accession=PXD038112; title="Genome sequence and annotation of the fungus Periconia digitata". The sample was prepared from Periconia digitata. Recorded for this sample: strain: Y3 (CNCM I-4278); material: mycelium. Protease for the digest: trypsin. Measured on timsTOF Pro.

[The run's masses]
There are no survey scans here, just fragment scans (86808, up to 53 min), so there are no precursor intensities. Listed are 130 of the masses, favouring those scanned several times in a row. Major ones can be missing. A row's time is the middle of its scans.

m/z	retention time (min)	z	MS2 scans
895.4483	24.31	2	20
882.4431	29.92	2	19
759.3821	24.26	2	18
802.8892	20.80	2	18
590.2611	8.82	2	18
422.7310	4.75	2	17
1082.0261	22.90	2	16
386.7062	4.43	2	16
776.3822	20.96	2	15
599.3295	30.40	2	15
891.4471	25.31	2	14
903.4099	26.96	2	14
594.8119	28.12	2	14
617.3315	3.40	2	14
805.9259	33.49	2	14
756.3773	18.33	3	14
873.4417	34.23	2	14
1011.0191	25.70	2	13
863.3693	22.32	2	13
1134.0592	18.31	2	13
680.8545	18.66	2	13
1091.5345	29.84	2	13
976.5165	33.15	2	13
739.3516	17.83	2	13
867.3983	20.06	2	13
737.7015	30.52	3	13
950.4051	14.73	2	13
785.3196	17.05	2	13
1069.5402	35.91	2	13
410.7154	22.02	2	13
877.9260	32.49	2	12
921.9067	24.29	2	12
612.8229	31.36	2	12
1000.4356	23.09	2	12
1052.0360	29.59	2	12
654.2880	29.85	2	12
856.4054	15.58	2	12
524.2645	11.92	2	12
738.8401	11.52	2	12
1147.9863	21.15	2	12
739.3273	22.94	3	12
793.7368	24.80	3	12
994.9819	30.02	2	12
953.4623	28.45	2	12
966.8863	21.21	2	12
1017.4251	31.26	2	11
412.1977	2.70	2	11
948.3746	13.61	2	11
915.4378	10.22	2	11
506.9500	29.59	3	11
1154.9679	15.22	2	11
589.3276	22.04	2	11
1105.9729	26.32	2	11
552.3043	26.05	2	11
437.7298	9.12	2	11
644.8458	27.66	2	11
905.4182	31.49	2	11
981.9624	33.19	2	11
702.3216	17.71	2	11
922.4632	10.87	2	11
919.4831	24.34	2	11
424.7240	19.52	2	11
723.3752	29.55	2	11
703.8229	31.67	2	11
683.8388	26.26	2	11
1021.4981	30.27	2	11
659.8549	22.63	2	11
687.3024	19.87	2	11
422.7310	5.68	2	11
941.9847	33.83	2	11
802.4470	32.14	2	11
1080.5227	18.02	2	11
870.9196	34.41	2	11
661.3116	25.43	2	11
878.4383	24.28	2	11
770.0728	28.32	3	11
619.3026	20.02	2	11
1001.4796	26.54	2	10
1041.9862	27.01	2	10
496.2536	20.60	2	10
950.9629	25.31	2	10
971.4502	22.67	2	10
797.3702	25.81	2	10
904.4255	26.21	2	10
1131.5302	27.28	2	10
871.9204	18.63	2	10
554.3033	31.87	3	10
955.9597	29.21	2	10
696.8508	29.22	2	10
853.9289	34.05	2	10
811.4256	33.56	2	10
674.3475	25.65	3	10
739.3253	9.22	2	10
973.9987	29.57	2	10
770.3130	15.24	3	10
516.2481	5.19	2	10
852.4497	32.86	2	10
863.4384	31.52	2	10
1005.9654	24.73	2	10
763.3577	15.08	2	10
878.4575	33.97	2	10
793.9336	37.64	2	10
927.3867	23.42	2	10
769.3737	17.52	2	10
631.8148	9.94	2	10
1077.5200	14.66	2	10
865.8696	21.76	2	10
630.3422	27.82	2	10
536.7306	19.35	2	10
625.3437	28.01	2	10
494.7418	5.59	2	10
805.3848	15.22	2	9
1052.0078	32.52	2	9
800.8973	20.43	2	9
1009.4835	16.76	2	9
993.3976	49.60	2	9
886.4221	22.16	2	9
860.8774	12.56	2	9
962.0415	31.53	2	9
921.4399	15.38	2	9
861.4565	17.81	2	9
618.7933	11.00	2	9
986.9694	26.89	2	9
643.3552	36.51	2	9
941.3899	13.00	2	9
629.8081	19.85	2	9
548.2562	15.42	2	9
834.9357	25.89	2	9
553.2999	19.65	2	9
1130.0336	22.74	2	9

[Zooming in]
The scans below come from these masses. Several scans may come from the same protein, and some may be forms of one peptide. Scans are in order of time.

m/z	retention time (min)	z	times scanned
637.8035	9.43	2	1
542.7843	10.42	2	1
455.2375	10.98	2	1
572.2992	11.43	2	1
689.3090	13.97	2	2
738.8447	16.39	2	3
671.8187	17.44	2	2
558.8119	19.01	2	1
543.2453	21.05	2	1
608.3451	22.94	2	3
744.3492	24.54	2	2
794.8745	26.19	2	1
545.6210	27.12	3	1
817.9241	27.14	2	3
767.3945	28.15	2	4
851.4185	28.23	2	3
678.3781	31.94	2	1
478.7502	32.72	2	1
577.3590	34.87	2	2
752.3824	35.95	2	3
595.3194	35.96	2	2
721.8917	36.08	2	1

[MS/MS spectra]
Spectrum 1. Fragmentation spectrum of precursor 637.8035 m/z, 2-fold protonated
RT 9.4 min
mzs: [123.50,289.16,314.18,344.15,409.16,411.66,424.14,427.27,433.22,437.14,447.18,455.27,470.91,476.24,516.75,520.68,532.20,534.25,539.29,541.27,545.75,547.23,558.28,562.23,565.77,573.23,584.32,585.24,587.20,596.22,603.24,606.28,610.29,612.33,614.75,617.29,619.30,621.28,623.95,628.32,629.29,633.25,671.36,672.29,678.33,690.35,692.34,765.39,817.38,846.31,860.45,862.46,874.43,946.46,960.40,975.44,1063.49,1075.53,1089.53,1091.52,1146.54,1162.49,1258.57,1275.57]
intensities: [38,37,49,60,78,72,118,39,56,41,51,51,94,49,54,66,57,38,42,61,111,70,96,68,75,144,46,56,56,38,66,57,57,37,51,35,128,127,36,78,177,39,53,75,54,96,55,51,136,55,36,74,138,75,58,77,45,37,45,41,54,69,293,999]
Peak labels:
- 541.27: y5
- 874.43: y8
- 1089.53: y10
- 1146.54: y11
- 603.24: b6-H2O
- 629.29: precursor-NH3 2+
Peptide call: QGTNGYIDAAHK
ID confidence: more likely than not
Other candidates: none found
Source protein: sphinganine-1-phosphate aldolase (PDIGIT_LOCUS12301, A0A9W4XP37), if the peptide is right

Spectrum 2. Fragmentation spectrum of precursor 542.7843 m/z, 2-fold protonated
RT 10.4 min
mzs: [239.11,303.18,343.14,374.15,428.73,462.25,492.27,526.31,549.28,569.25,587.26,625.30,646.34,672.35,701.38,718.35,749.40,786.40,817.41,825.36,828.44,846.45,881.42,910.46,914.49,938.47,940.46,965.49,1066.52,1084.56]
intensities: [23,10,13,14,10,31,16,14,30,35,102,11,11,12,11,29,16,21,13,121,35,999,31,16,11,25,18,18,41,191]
Peak labels:
- 462.25: y4
- 549.28: y5
- 749.40: y7
- 846.45: y8
- 492.27: y9 2+
- 825.36: b8
- 938.47: b9
- 828.44: y8-H2O
- 965.49: y9-H2O
- 910.46: a9
- 1084.56: precursor
- 587.26: int PSLSSD
Peptide call: THPSLSSDLK
ID confidence: almost certain
Other candidates: none found
Source protein: sphinganine-1-phosphate aldolase (PDIGIT_LOCUS12301, A0A9W4XP37)

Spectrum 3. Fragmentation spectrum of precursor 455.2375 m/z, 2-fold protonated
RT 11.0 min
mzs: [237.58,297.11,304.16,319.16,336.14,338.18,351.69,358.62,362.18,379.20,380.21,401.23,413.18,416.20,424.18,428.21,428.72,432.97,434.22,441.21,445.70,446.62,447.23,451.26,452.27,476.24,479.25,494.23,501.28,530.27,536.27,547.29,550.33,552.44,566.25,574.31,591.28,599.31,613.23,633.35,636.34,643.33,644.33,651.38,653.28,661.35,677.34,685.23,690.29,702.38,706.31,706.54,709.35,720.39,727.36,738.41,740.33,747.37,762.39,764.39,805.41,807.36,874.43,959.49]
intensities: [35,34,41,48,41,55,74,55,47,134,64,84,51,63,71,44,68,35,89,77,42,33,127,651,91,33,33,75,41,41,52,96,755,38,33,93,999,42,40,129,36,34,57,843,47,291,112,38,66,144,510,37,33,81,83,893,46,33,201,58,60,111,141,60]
Peak labels:
- 338.18: y2
- 451.26: y3
- 550.33: y4
- 651.38: y5
- 738.41: y6
- 720.39: y6-H2O
- 441.21: b5-H2O
Peptide call: GNSTVLYR
ID confidence: almost certain
Other candidates: none found
Source protein: sphinganine-1-phosphate aldolase (PDIGIT_LOCUS12301, A0A9W4XP37)

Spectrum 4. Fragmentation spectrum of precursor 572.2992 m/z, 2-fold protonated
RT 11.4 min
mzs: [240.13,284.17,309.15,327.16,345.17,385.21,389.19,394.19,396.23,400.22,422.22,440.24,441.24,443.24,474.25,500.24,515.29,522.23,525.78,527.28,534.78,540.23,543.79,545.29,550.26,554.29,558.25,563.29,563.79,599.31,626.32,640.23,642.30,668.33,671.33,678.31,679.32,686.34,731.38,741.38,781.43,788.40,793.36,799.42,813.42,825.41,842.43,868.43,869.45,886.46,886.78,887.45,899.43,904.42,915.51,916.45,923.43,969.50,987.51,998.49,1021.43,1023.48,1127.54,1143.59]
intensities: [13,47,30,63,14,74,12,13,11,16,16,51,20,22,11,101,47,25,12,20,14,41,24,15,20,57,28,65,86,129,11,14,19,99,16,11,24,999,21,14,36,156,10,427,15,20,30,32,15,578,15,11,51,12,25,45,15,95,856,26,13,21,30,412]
Peak labels:
- 284.17: y2
- 385.21: y3
- 500.24: y4
- 599.31: y5
- 686.34: y6
- 799.42: y7
- 400.22: y7 2+
- 886.46: y8
- 987.51: y9
- 543.79: y10 2+
- 545.29: b6
- 668.33: y6-H2O
- 781.43: y7-H2O
- 868.43: y8-H2O
- 969.50: y9-H2O
- 534.78: y10-H2O 2+
- 327.16: b4-H2O
- 440.24: b5-H2O
- 527.28: b6-H2O
- 741.38: b8-H2O
- 842.43: b9-H2O
- 563.29: precursor-H2O 2+
- 563.79: precursor-NH3 2+
- 1143.59: precursor
Peptide call: GVTSISVDTHK
ID confidence: almost certain
Other candidates: none found
Source protein: sphinganine-1-phosphate aldolase (PDIGIT_LOCUS12301, A0A9W4XP37)

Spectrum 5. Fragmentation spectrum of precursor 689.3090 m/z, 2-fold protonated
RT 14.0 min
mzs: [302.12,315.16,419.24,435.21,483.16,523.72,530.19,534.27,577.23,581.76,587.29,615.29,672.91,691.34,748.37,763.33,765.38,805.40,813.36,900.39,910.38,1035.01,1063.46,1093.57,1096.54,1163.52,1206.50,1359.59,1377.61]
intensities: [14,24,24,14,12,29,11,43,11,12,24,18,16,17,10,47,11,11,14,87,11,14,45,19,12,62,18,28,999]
Peak labels:
- 419.24: y3
- 534.27: y4
- 763.33: y7
- 900.39: y8
- 1063.46: y9
- 581.76: y10 2+
- 315.16: b4
- 615.29: b6
- 523.72: y9-NH3 2+
- 587.29: a6
- 1377.61: precursor
Peptide call: SGAVYHGGDDLMR
ID confidence: highly likely
Other candidates: none found
Source protein: sphinganine-1-phosphate aldolase (PDIGIT_LOCUS12301, A0A9W4XP37)

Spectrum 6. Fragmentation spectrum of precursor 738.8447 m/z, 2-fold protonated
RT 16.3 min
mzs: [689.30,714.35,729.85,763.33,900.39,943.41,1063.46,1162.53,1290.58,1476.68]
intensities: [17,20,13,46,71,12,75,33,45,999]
Against scan 5, the neutral mass is about 99.07 Da heavier. The peaks in common include scan 5's y7, y8 and y9. Shifted by that mass: that scan's b6 to 714.35 (b7 here).
Peak labels:
- 763.33: y7
- 900.39: y8
- 1063.46: y9
- 1162.53: y10
- 1290.58: y12
- 689.30: y13 2+
- 714.35: b7
- 943.41: b10
- 729.85: precursor-H2O 2+
- 1476.68: precursor
Peptide call: VSGAVYHGGDDLMR
ID confidence: almost certain
Other candidates: none found
Source protein: sphinganine-1-phosphate aldolase (PDIGIT_LOCUS12301, A0A9W4XP37)

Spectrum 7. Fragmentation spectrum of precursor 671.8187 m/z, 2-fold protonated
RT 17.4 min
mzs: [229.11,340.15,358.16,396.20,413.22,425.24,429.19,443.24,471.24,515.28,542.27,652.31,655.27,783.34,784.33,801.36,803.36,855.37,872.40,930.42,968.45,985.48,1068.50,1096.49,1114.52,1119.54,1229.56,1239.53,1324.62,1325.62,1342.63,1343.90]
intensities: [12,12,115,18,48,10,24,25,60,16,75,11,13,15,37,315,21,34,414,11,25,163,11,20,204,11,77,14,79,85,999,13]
Peak labels:
- 413.22: y3
- 542.27: y4
- 801.36: y6
- 872.40: y7
- 985.48: y8
- 1114.52: y9
- 1229.56: y10
- 229.11: b2
- 358.16: b3
- 471.24: b4
- 930.42: b8
- 396.20: y3-NH3
- 783.34: y6-H2O
- 784.33: y6-NH3
- 855.37: y7-NH3
- 968.45: y8-NH3
- 1096.49: y9-H2O
- 340.15: b3-H2O
- 443.24: a4
- 1342.63: precursor
- 429.19: int DELA
Peptide call: LDELAQMEHTR
ID confidence: almost certain
Other candidates: none found
Source protein: sphinganine-1-phosphate aldolase (PDIGIT_LOCUS12301, A0A9W4XP37)

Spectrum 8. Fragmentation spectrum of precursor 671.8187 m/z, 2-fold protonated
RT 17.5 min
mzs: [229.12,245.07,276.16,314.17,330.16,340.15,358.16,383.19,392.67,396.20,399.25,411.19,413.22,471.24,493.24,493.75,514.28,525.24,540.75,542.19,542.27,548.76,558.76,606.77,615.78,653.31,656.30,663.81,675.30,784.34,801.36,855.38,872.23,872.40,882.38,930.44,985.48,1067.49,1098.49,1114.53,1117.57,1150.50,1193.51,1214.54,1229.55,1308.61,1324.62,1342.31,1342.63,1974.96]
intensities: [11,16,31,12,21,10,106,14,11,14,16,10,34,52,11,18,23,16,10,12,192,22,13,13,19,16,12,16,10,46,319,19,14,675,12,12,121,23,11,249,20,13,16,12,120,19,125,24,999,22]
The same precursor as scan 7 and at about the same time. Shared peaks include that scan's b8, y3, y4, y6, y7, y8, y9 and y10.
Peak labels:
- 276.16: y2
- 413.22: y3
- 542.27: y4
- 801.36: y6
- 872.40: y7
- 985.48: y8
- 493.24: y8 2+
- 1114.53: y9
- 1229.55: y10
- 229.12: b2
- 358.16: b3
- 471.24: b4
- 930.44: b8
- 1067.49: b9
- 396.20: y3-NH3
- 525.24: y4-NH3
- 392.67: y6-NH3 2+
- 855.38: y7-NH3
- 548.76: y9-H2O 2+
- 606.77: y10-NH3 2+
- 340.15: b3-H2O
- 653.31: b6-NH3
- 784.34: b7-NH3
- 1150.50: b10-H2O
- 330.16: a3
- 1342.63: precursor
Peptide call: LDELAQMEHTR
ID confidence: almost certain
Other candidates: none found
Source protein: sphinganine-1-phosphate aldolase (PDIGIT_LOCUS12301, A0A9W4XP37)

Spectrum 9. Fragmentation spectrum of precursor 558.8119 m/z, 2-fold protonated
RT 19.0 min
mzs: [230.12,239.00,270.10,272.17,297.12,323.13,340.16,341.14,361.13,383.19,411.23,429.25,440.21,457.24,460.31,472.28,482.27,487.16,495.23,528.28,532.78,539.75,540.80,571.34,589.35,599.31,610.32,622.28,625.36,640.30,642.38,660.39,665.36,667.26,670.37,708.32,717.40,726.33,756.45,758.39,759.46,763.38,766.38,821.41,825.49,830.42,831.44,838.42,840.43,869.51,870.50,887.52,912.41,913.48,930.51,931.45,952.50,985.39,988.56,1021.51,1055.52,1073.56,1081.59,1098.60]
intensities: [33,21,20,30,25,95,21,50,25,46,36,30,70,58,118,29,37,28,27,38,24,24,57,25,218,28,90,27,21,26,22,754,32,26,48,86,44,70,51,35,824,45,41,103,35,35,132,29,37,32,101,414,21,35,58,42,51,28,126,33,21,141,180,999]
Peak labels:
- 460.31: y4
- 589.35: y5
- 660.39: y6
- 759.46: y7
- 887.52: y8
- 988.56: y9
- 457.24: b4
- 528.28: b5
- 642.38: y6-H2O
- 869.51: y8-H2O
- 870.50: y8-NH3
- 340.16: b3-H2O
- 341.14: b3-NH3
- 440.21: b4-NH3
- 726.33: b7-H2O
- 952.50: b9-H2O
Peptide call: QTQVAESILK
ID confidence: almost certain
Other candidates: none found
Source protein: sphinganine-1-phosphate aldolase (PDIGIT_LOCUS12301, A0A9W4XP37)

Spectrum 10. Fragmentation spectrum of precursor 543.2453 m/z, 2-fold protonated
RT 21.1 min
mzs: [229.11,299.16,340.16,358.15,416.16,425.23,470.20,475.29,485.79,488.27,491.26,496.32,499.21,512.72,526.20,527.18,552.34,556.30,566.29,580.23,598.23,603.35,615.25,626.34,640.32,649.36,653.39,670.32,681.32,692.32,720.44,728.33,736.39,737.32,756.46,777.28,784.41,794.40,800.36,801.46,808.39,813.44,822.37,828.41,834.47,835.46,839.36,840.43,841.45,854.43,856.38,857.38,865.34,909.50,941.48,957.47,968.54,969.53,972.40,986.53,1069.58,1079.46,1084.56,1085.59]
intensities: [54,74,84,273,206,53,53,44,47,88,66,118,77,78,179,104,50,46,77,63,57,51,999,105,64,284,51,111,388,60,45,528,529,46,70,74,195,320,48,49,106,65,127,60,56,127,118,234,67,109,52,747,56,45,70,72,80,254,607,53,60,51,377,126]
Against scan 7, this peptide measures about 257.15 Da lighter. Recurring here: that scan's b2. Moved by the same mass: scan 7's y7 to 615.25 (y5 here), y8 to 728.33 (y6 here), y9 to 857.38 (y7 here), y10 to 972.40 (y8 here).
Peak labels:
- 416.16: y3
- 615.25: y5
- 728.33: y6
- 857.38: y7
- 972.40: y8
- 229.11: b2
- 526.20: y4-H2O
- 527.18: y4-NH3
- 598.23: y5-NH3
- 839.36: y7-H2O
Peptide call: LDELAQMEH
ID confidence: almost certain
Other candidates: none found
Source protein: sphinganine-1-phosphate aldolase (PDIGIT_LOCUS12301, A0A9W4XP37)

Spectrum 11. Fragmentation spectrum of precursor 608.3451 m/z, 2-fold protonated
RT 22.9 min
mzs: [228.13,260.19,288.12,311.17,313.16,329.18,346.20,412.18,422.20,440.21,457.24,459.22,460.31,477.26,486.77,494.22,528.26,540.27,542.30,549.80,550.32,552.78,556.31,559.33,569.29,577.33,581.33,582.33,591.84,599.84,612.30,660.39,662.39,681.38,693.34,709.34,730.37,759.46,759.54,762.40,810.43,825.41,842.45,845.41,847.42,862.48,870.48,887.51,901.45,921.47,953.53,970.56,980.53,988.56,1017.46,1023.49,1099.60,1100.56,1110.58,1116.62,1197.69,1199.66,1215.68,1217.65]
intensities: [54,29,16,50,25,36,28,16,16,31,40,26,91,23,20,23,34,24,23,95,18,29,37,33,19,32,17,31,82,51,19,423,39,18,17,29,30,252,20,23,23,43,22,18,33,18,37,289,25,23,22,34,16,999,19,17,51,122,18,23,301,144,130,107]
Relative to scan 9, the neutral mass is about 99.07 Da heavier. Shared peaks include scan 9's y4, y6, y7, y8 and y9. Moved by the same mass: scan 9's b4 to 556.31 (b5 here).
Peak labels:
- 260.19: y2
- 460.31: y4
- 660.39: y6
- 759.46: y7
- 887.51: y8
- 988.56: y9
- 1116.62: y10
- 228.13: b2
- 329.18: b3
- 457.24: b4
- 556.31: b5
- 870.48: y8-NH3
- 970.56: y9-H2O
- 1099.60: y10-NH3
- 549.80: y10-H2O 2+
- 311.17: b3-H2O
- 440.21: b4-NH3
- 825.41: b8-H2O
- 599.84: precursor-NH3 2+
- 1215.68: precursor
- 288.12: int AES
Peptide call: VQTQVAESILK
ID confidence: almost certain
Other candidates: none found
Source protein: sphinganine-1-phosphate aldolase (PDIGIT_LOCUS12301, A0A9W4XP37)

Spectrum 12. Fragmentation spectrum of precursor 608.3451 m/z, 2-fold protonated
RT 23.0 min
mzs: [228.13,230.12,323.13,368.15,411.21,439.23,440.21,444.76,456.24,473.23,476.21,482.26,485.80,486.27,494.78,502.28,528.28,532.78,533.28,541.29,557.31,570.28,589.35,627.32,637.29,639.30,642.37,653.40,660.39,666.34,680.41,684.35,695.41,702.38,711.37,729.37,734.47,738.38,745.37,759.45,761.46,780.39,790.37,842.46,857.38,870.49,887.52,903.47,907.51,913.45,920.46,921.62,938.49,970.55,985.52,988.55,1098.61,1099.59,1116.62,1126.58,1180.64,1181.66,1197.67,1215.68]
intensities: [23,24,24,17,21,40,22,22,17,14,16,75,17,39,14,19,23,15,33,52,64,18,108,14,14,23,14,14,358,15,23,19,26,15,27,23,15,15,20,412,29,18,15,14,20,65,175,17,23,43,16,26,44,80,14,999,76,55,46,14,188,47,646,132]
Same precursor as scan 11 and at about the same time. Recurring here: that scan's y6, y7, y8, y9 and y10.
Peak labels:
- 589.35: y5
- 660.39: y6
- 759.45: y7
- 887.52: y8
- 988.55: y9
- 494.78: y9 2+
- 1116.62: y10
- 870.49: y8-NH3
- 970.55: y9-H2O
- 486.27: y9-NH3 2+
- 1098.61: y10-H2O
- 1099.59: y10-NH3
- 439.23: b4-H2O
- 440.21: b4-NH3
- 738.38: b7-H2O
- 938.49: b9-H2O
- 1215.68: precursor
Peptide call: VQTQVAESILK
ID confidence: almost certain
Other candidates: none found
Source protein: sphinganine-1-phosphate aldolase (PDIGIT_LOCUS12301, A0A9W4XP37)

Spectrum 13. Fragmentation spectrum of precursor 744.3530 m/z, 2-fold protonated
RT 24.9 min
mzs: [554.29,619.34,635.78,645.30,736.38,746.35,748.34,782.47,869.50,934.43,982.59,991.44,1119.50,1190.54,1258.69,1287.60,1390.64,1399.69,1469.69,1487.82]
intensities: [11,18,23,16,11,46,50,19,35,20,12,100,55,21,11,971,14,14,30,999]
Peak labels:
- 748.34: y6
- 934.43: y7
- 991.44: y8
- 1119.50: y9
- 1190.54: y10
- 1287.60: y11
- 554.29: b6
- 635.78: y11-NH3 2+
Peptide call: SLPAQGWTEDEVR
ID confidence: almost certain
Other candidates: none found
Source protein: sphinganine-1-phosphate aldolase (PDIGIT_LOCUS12301, A0A9W4XP37)

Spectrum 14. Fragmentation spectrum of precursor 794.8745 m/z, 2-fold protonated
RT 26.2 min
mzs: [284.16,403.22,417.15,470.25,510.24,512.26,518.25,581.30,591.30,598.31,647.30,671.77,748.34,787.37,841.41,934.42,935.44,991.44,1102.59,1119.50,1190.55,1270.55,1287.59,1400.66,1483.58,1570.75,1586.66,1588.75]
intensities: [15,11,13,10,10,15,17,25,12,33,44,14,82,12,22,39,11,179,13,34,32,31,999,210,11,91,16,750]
Relative to scan 13, this peptide measures about 101.04 Da heavier. Recurring here: scan 13's y6, y7, y8, y9, y10 and y11.
Peak labels:
- 403.22: y3
- 518.25: y4
- 647.30: y5
- 748.34: y6
- 934.42: y7
- 991.44: y8
- 1119.50: y9
- 1190.55: y10
- 1287.59: y11
- 1400.66: y12
- 470.25: b5
- 598.31: b6
- 841.41: b8
- 1270.55: y11-NH3
- 284.16: b3-H2O
- 581.30: b6-NH3
- 1588.75: precursor
Peptide call: TSLPAQGWTEDEVR
ID confidence: almost certain
Other candidates: none found
Source protein: sphinganine-1-phosphate aldolase (PDIGIT_LOCUS12301, A0A9W4XP37)

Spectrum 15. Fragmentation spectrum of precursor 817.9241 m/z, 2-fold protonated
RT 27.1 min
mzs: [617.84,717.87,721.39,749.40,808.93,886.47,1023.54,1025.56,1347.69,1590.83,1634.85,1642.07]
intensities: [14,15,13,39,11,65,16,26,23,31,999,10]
Peak labels:
- 886.47: y8
- 1023.54: y9
- 1347.69: y12
- 717.87: y13 2+
- 749.40: b7
- 808.93: precursor-H2O 2+
- 1634.85: precursor
Peptide call: TVSNPIHPDVFPGVR
ID confidence: highly likely
Other candidates: none found
Source protein: sphinganine-1-phosphate aldolase (PDIGIT_LOCUS12301, A0A9W4XP37)

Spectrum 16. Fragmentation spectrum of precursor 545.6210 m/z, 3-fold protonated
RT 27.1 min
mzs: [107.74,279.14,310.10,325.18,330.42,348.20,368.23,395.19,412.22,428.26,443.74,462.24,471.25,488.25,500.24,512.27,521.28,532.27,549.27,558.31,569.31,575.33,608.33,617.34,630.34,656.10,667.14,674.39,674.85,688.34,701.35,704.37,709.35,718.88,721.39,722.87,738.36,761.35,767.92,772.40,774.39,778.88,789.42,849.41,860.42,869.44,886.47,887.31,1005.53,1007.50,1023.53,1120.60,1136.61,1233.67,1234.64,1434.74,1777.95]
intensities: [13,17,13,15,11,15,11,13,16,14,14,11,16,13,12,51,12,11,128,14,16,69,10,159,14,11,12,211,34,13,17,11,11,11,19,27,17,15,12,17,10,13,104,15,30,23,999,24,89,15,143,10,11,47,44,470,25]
Peak labels:
- 428.26: y4
- 575.33: y5
- 674.39: y6
- 789.42: y7
- 886.47: y8
- 443.74: y8 2+
- 1023.53: y9
- 512.27: y9 2+
- 1136.61: y10
- 1233.67: y11
- 617.34: y11 2+
- 1434.74: y13
- 772.40: y7-NH3
- 869.44: y8-NH3
- 1005.53: y9-H2O
- 608.33: y11-H2O 2+
- 348.20: int PIH
- 412.22: int SNPI
- 462.24: int NPIH
Peptide call: TVSNPIHPDVFPGVR
ID confidence: almost certain
Other candidates: none found
Source protein: sphinganine-1-phosphate aldolase (PDIGIT_LOCUS12301, A0A9W4XP37)

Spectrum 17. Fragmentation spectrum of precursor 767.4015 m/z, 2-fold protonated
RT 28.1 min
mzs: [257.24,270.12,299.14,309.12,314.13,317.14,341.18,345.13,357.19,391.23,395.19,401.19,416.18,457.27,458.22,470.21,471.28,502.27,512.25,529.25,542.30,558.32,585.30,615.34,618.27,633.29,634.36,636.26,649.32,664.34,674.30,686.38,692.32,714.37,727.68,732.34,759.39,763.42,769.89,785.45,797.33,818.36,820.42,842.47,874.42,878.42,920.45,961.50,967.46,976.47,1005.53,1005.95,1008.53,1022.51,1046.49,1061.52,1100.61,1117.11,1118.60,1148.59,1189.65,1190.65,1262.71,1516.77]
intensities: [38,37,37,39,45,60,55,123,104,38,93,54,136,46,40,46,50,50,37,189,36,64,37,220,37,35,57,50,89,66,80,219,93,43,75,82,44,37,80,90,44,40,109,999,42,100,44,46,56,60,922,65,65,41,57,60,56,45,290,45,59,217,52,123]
Peak labels:
- 471.28: y4
- 558.32: y5
- 615.34: y6
- 686.38: y7
- 785.45: y8
- 842.47: y9
- 1005.53: y10
- 1118.60: y11
- 1189.65: y12
- 345.13: b4
- 416.18: b5
- 529.25: b6
- 692.32: b7
- 976.47: b11
- 341.18: y3-NH3
- 1100.61: y11-H2O
- 674.30: b7-H2O
Peptide call: GDTAALYGVAGSLPNK
ID confidence: highly likely
Other candidates: none found
Source protein: sphinganine-1-phosphate aldolase (PDIGIT_LOCUS12301, A0A9W4XP37)

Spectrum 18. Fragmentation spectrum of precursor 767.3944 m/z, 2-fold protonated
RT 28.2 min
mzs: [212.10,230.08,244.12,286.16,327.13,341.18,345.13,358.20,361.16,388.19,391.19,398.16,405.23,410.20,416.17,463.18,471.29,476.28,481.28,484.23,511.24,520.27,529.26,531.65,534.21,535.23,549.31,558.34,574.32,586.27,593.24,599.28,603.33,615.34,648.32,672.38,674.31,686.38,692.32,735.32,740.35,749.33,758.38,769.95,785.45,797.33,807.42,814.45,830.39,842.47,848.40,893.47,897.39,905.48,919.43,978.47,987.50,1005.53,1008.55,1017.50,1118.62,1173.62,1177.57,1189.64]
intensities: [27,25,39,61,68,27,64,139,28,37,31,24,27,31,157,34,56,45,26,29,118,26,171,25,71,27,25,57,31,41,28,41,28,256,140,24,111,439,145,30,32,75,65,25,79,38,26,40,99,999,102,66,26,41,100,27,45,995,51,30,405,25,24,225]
The same precursor as scan 17 and at about the same time. The peaks in common include scan 17's y4, y6, y7, y8, y9, y10, y11 and y12.
Peak labels:
- 358.20: y3
- 471.29: y4
- 615.34: y6
- 686.38: y7
- 785.45: y8
- 842.47: y9
- 1005.53: y10
- 1118.62: y11
- 1189.64: y12
- 345.13: b4
- 416.17: b5
- 529.26: b6
- 692.32: b7
- 749.33: b8
- 848.40: b9
- 919.43: b10
- 244.12: y2-NH3
- 341.18: y3-NH3
- 987.50: y10-H2O
- 672.38: y14-H2O 2+
- 327.13: b4-H2O
- 398.16: b5-H2O
- 511.24: b6-H2O
- 674.31: b7-H2O
- 830.39: b9-H2O
- 758.38: precursor-H2O 2+
- 212.10: int PN
- 391.19: int YGVA
Peptide call: GDTAALYGVAGSLPNK
ID confidence: almost certain
Other candidates: none found
Source protein: sphinganine-1-phosphate aldolase (PDIGIT_LOCUS12301, A0A9W4XP37)

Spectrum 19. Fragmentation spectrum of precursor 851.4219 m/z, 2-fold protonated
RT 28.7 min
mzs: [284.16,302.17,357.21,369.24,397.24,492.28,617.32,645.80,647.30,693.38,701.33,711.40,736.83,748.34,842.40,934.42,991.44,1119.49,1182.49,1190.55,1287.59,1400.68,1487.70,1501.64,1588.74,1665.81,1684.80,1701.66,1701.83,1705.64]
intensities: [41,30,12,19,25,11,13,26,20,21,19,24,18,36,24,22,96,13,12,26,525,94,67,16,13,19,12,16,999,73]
Compared with scan 14, this peptide measures about 113.09 Da heavier. The peaks in common include that scan's y5, y6, y7, y8, y9, y10, y11 and y12. Shifted by that mass: scan 14's b6 to 711.40 (b7 here).
Peak labels:
- 647.30: y5
- 748.34: y6
- 934.42: y7
- 991.44: y8
- 1119.49: y9
- 1190.55: y10
- 1287.59: y11
- 1400.68: y12
- 1487.70: y13
- 1588.74: y14
- 302.17: b3
- 711.40: b7
- 284.16: b3-H2O
- 397.24: b4-H2O
- 693.38: b7-H2O
- 842.40: precursor-H2O 2+
- 1701.83: precursor
Peptide call: ITSLPAQGWTEDEVR
ID confidence: almost certain
Other candidates: none found
Source protein: sphinganine-1-phosphate aldolase (PDIGIT_LOCUS12301, A0A9W4XP37)

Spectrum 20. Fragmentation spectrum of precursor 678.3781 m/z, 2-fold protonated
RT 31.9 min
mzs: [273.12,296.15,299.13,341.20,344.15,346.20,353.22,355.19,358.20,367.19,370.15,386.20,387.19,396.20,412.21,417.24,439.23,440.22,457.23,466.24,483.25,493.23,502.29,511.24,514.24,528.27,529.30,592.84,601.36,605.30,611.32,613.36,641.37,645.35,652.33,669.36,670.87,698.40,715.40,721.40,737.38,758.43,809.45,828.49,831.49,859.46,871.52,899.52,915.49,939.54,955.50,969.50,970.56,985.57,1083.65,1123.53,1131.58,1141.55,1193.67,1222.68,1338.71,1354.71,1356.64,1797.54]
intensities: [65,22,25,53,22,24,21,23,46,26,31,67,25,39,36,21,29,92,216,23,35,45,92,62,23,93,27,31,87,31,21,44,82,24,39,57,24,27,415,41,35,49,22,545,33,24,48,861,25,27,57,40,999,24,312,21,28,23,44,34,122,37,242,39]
Peak labels:
- 502.29: y4
- 601.36: y5
- 715.40: y6
- 358.20: y6 2+
- 828.49: y7
- 899.52: y8
- 970.56: y9
- 1083.65: y10
- 273.12: b3
- 386.20: b4
- 457.23: b5
- 528.27: b6
- 641.37: b7
- 969.50: b10
- 1193.67: y11-H2O
- 439.23: b5-H2O
- 440.22: b5-NH3
- 511.24: b6-NH3
- 737.38: b8-H2O
- 613.36: a7
Peptide call: SGQLAALNVDLVR
ID confidence: almost certain
Other candidates: none found
Source protein: sphinganine-1-phosphate aldolase (PDIGIT_LOCUS12301, A0A9W4XP37)

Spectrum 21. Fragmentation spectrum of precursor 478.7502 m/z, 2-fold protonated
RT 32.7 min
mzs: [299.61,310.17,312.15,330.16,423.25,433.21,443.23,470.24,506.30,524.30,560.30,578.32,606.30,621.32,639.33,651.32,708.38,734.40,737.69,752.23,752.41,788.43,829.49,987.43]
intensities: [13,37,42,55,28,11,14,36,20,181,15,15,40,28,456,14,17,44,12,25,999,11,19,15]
Peak labels:
- 310.17: y2
- 423.25: y3
- 524.30: y4
- 639.33: y5
- 752.41: y6
- 433.21: b4
- 506.30: y4-H2O
- 621.32: y5-H2O
- 734.40: y6-H2O
- 470.24: precursor-NH3 2+
- 330.16: int LDT
Peptide call: GFLDTLYK
ID confidence: almost certain
Other candidates: none found
Source protein: sphinganine-1-phosphate aldolase (PDIGIT_LOCUS12301, A0A9W4XP37)

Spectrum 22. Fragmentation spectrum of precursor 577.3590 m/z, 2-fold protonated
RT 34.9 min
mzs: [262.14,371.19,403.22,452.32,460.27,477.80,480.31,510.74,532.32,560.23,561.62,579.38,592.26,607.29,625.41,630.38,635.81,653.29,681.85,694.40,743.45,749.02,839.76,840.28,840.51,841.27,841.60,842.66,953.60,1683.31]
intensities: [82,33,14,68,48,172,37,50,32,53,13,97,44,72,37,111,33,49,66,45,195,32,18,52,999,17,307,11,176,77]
Peak labels:
- 262.14: y2
- 460.27: y4
- 630.38: y6
- 743.45: y7
- 840.51: y8
- 953.60: y9
- 579.38: int PIVAVV
Peptide call: VTLPIVAVVDK
ID confidence: almost certain
Other candidates: none found
Source protein: sphinganine-1-phosphate aldolase (PDIGIT_LOCUS12301, A0A9W4XP37)

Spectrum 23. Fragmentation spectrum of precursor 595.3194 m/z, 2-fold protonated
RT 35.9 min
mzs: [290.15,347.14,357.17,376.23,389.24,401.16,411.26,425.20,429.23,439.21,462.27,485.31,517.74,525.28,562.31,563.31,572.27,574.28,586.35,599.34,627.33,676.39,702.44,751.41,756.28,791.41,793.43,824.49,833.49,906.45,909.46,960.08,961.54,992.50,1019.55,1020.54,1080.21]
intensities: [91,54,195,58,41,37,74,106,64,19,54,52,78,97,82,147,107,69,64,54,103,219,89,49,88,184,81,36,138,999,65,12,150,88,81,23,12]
Peak labels:
- 462.27: y4
- 563.31: y5
- 676.39: y6
- 791.41: y7
- 906.45: y8
- 627.33: b6
- 599.34: a6
Peptide call: GIIDDITSLSR
ID confidence: almost certain
Other candidates: none found
Source protein: sphinganine-1-phosphate aldolase (PDIGIT_LOCUS12301, A0A9W4XP37)

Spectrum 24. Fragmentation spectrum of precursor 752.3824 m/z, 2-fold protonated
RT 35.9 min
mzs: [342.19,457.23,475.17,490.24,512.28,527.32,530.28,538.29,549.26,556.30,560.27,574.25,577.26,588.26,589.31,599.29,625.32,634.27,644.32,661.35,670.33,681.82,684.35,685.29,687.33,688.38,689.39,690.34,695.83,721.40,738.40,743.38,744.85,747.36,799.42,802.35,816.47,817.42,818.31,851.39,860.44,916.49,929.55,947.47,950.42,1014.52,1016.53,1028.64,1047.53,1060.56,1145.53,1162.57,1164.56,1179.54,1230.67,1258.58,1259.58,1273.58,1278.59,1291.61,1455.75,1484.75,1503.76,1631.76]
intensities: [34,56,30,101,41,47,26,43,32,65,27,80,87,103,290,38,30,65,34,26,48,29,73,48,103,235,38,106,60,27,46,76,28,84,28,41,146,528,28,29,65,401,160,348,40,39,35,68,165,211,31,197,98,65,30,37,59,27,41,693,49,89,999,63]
Peak labels:
- 490.24: y4
- 589.31: y5
- 688.38: y6
- 817.42: y7
- 916.49: y8
- 1047.53: y9
- 1162.57: y10
- 1291.61: y11
- 695.83: y12 2+
- 457.23: b4
- 588.26: b5
- 687.33: b6
- 1014.52: b9
- 1258.58: b11
- 799.42: y7-H2O
- 1145.53: y10-NH3
- 1273.58: y11-H2O
- 560.27: a5
- 743.38: precursor-H2O 2+
- 1503.76: precursor
Peptide call: LVEDMVEVVEDVK
ID confidence: almost certain
Other candidates: none found
Source protein: sphinganine-1-phosphate aldolase (PDIGIT_LOCUS12301, A0A9W4XP37)

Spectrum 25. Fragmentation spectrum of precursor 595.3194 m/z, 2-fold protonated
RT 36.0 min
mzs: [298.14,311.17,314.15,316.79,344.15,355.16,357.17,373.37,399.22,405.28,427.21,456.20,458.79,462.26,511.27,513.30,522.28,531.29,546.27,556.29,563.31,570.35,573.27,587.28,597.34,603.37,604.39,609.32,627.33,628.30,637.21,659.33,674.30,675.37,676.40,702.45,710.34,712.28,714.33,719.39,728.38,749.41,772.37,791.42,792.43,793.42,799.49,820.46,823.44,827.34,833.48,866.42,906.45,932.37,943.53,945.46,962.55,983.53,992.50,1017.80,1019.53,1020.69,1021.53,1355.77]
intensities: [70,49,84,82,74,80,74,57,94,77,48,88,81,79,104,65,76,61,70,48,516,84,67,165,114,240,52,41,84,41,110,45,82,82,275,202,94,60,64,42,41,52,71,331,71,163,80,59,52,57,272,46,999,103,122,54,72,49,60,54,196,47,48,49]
Same precursor as scan 23 and at about the same time. Recurring here: that scan's b6, y4, y5, y6, y7 and y8.
Peak labels:
- 462.26: y4
- 563.31: y5
- 676.40: y6
- 791.42: y7
- 906.45: y8
- 1019.53: y9
- 399.22: b4
- 627.33: b6
- 728.38: b7
- 609.32: b6-H2O
Peptide call: GIIDDITSLSR
ID confidence: almost certain
Other candidates: none found
Source protein: sphinganine-1-phosphate aldolase (PDIGIT_LOCUS12301, A0A9W4XP37)

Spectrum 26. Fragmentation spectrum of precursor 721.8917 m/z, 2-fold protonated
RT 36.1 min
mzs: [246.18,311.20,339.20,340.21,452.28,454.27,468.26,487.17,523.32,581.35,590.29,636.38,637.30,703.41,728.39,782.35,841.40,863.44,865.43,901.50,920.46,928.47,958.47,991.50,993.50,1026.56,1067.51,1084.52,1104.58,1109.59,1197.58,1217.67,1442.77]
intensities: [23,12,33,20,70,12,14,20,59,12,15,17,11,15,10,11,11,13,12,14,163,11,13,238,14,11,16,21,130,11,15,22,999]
Peak labels:
- 246.18: y2
- 703.41: y6
- 863.44: y7
- 920.46: y8
- 991.50: y9
- 1104.58: y10
- 1217.67: y11
- 339.20: b4
- 452.28: b5
- 523.32: b6
- 1084.52: b11
- 1197.58: b12
- 311.20: a4
- 1442.77: precursor
Peptide call: PGALIAGC[Carbamidomethyl]WASLVK
ID confidence: almost certain
Other candidates: none found
Source protein: sphinganine-1-phosphate aldolase (PDIGIT_LOCUS12301, A0A9W4XP37)

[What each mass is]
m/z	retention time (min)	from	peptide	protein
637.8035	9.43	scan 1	QGTNGYIDAAHK (uncertain)	sphinganine-1-phosphate aldolase (A0A9W4XP37), if the peptide is right
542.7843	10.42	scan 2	THPSLSSDLK	sphinganine-1-phosphate aldolase (A0A9W4XP37)
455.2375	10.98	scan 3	GNSTVLYR	sphinganine-1-phosphate aldolase (A0A9W4XP37)
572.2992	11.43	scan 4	GVTSISVDTHK	sphinganine-1-phosphate aldolase (A0A9W4XP37)
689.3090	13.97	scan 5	SGAVYHGGDDLMR	sphinganine-1-phosphate aldolase (A0A9W4XP37)
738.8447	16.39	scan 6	VSGAVYHGGDDLMR	sphinganine-1-phosphate aldolase (A0A9W4XP37)
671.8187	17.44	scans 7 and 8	LDELAQMEHTR	sphinganine-1-phosphate aldolase (A0A9W4XP37)
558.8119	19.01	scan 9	QTQVAESILK	sphinganine-1-phosphate aldolase (A0A9W4XP37)
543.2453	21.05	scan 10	LDELAQMEH	sphinganine-1-phosphate aldolase (A0A9W4XP37)
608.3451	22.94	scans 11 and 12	VQTQVAESILK	sphinganine-1-phosphate aldolase (A0A9W4XP37)
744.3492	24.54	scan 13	SLPAQGWTEDEVR	sphinganine-1-phosphate aldolase (A0A9W4XP37)
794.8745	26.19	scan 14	TSLPAQGWTEDEVR	sphinganine-1-phosphate aldolase (A0A9W4XP37)
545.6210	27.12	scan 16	TVSNPIHPDVFPGVR	sphinganine-1-phosphate aldolase (A0A9W4XP37)
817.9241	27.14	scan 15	TVSNPIHPDVFPGVR	sphinganine-1-phosphate aldolase (A0A9W4XP37)
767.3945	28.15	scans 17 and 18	GDTAALYGVAGSLPNK	sphinganine-1-phosphate aldolase (A0A9W4XP37)
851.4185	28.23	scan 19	ITSLPAQGWTEDEVR	sphinganine-1-phosphate aldolase (A0A9W4XP37)
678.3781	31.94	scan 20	SGQLAALNVDLVR	sphinganine-1-phosphate aldolase (A0A9W4XP37)
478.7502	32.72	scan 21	GFLDTLYK	sphinganine-1-phosphate aldolase (A0A9W4XP37)
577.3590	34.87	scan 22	VTLPIVAVVDK	sphinganine-1-phosphate aldolase (A0A9W4XP37)
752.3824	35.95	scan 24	LVEDMVEVVEDVK	sphinganine-1-phosphate aldolase (A0A9W4XP37)
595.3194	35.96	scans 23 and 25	GIIDDITSLSR	sphinganine-1-phosphate aldolase (A0A9W4XP37)
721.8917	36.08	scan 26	PGALIAGC[Carbamidomethyl]WASLVK	sphinganine-1-phosphate aldolase (A0A9W4XP37)

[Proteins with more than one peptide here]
- Scans 2, 3, 4, 5, 6, 7, 8, 9, 10, 11, 12, 13, 14, 15, 16, 17, 18, 19, 20, 21, 22, 23, 24, 25 and 26: 20 peptides of sphinganine-1-phosphate aldolase (PDIGIT_LOCUS12301, A0A9W4XP37). These scans cover residues 24-36, 89-99, 114-128, 131-141, 147-160, 170-184, 297-307, 346-356, 363-370, 400-413, 439-448, 494-517, 536-551 and 560-567 of its 568 residues. Scan 1 may belong here too.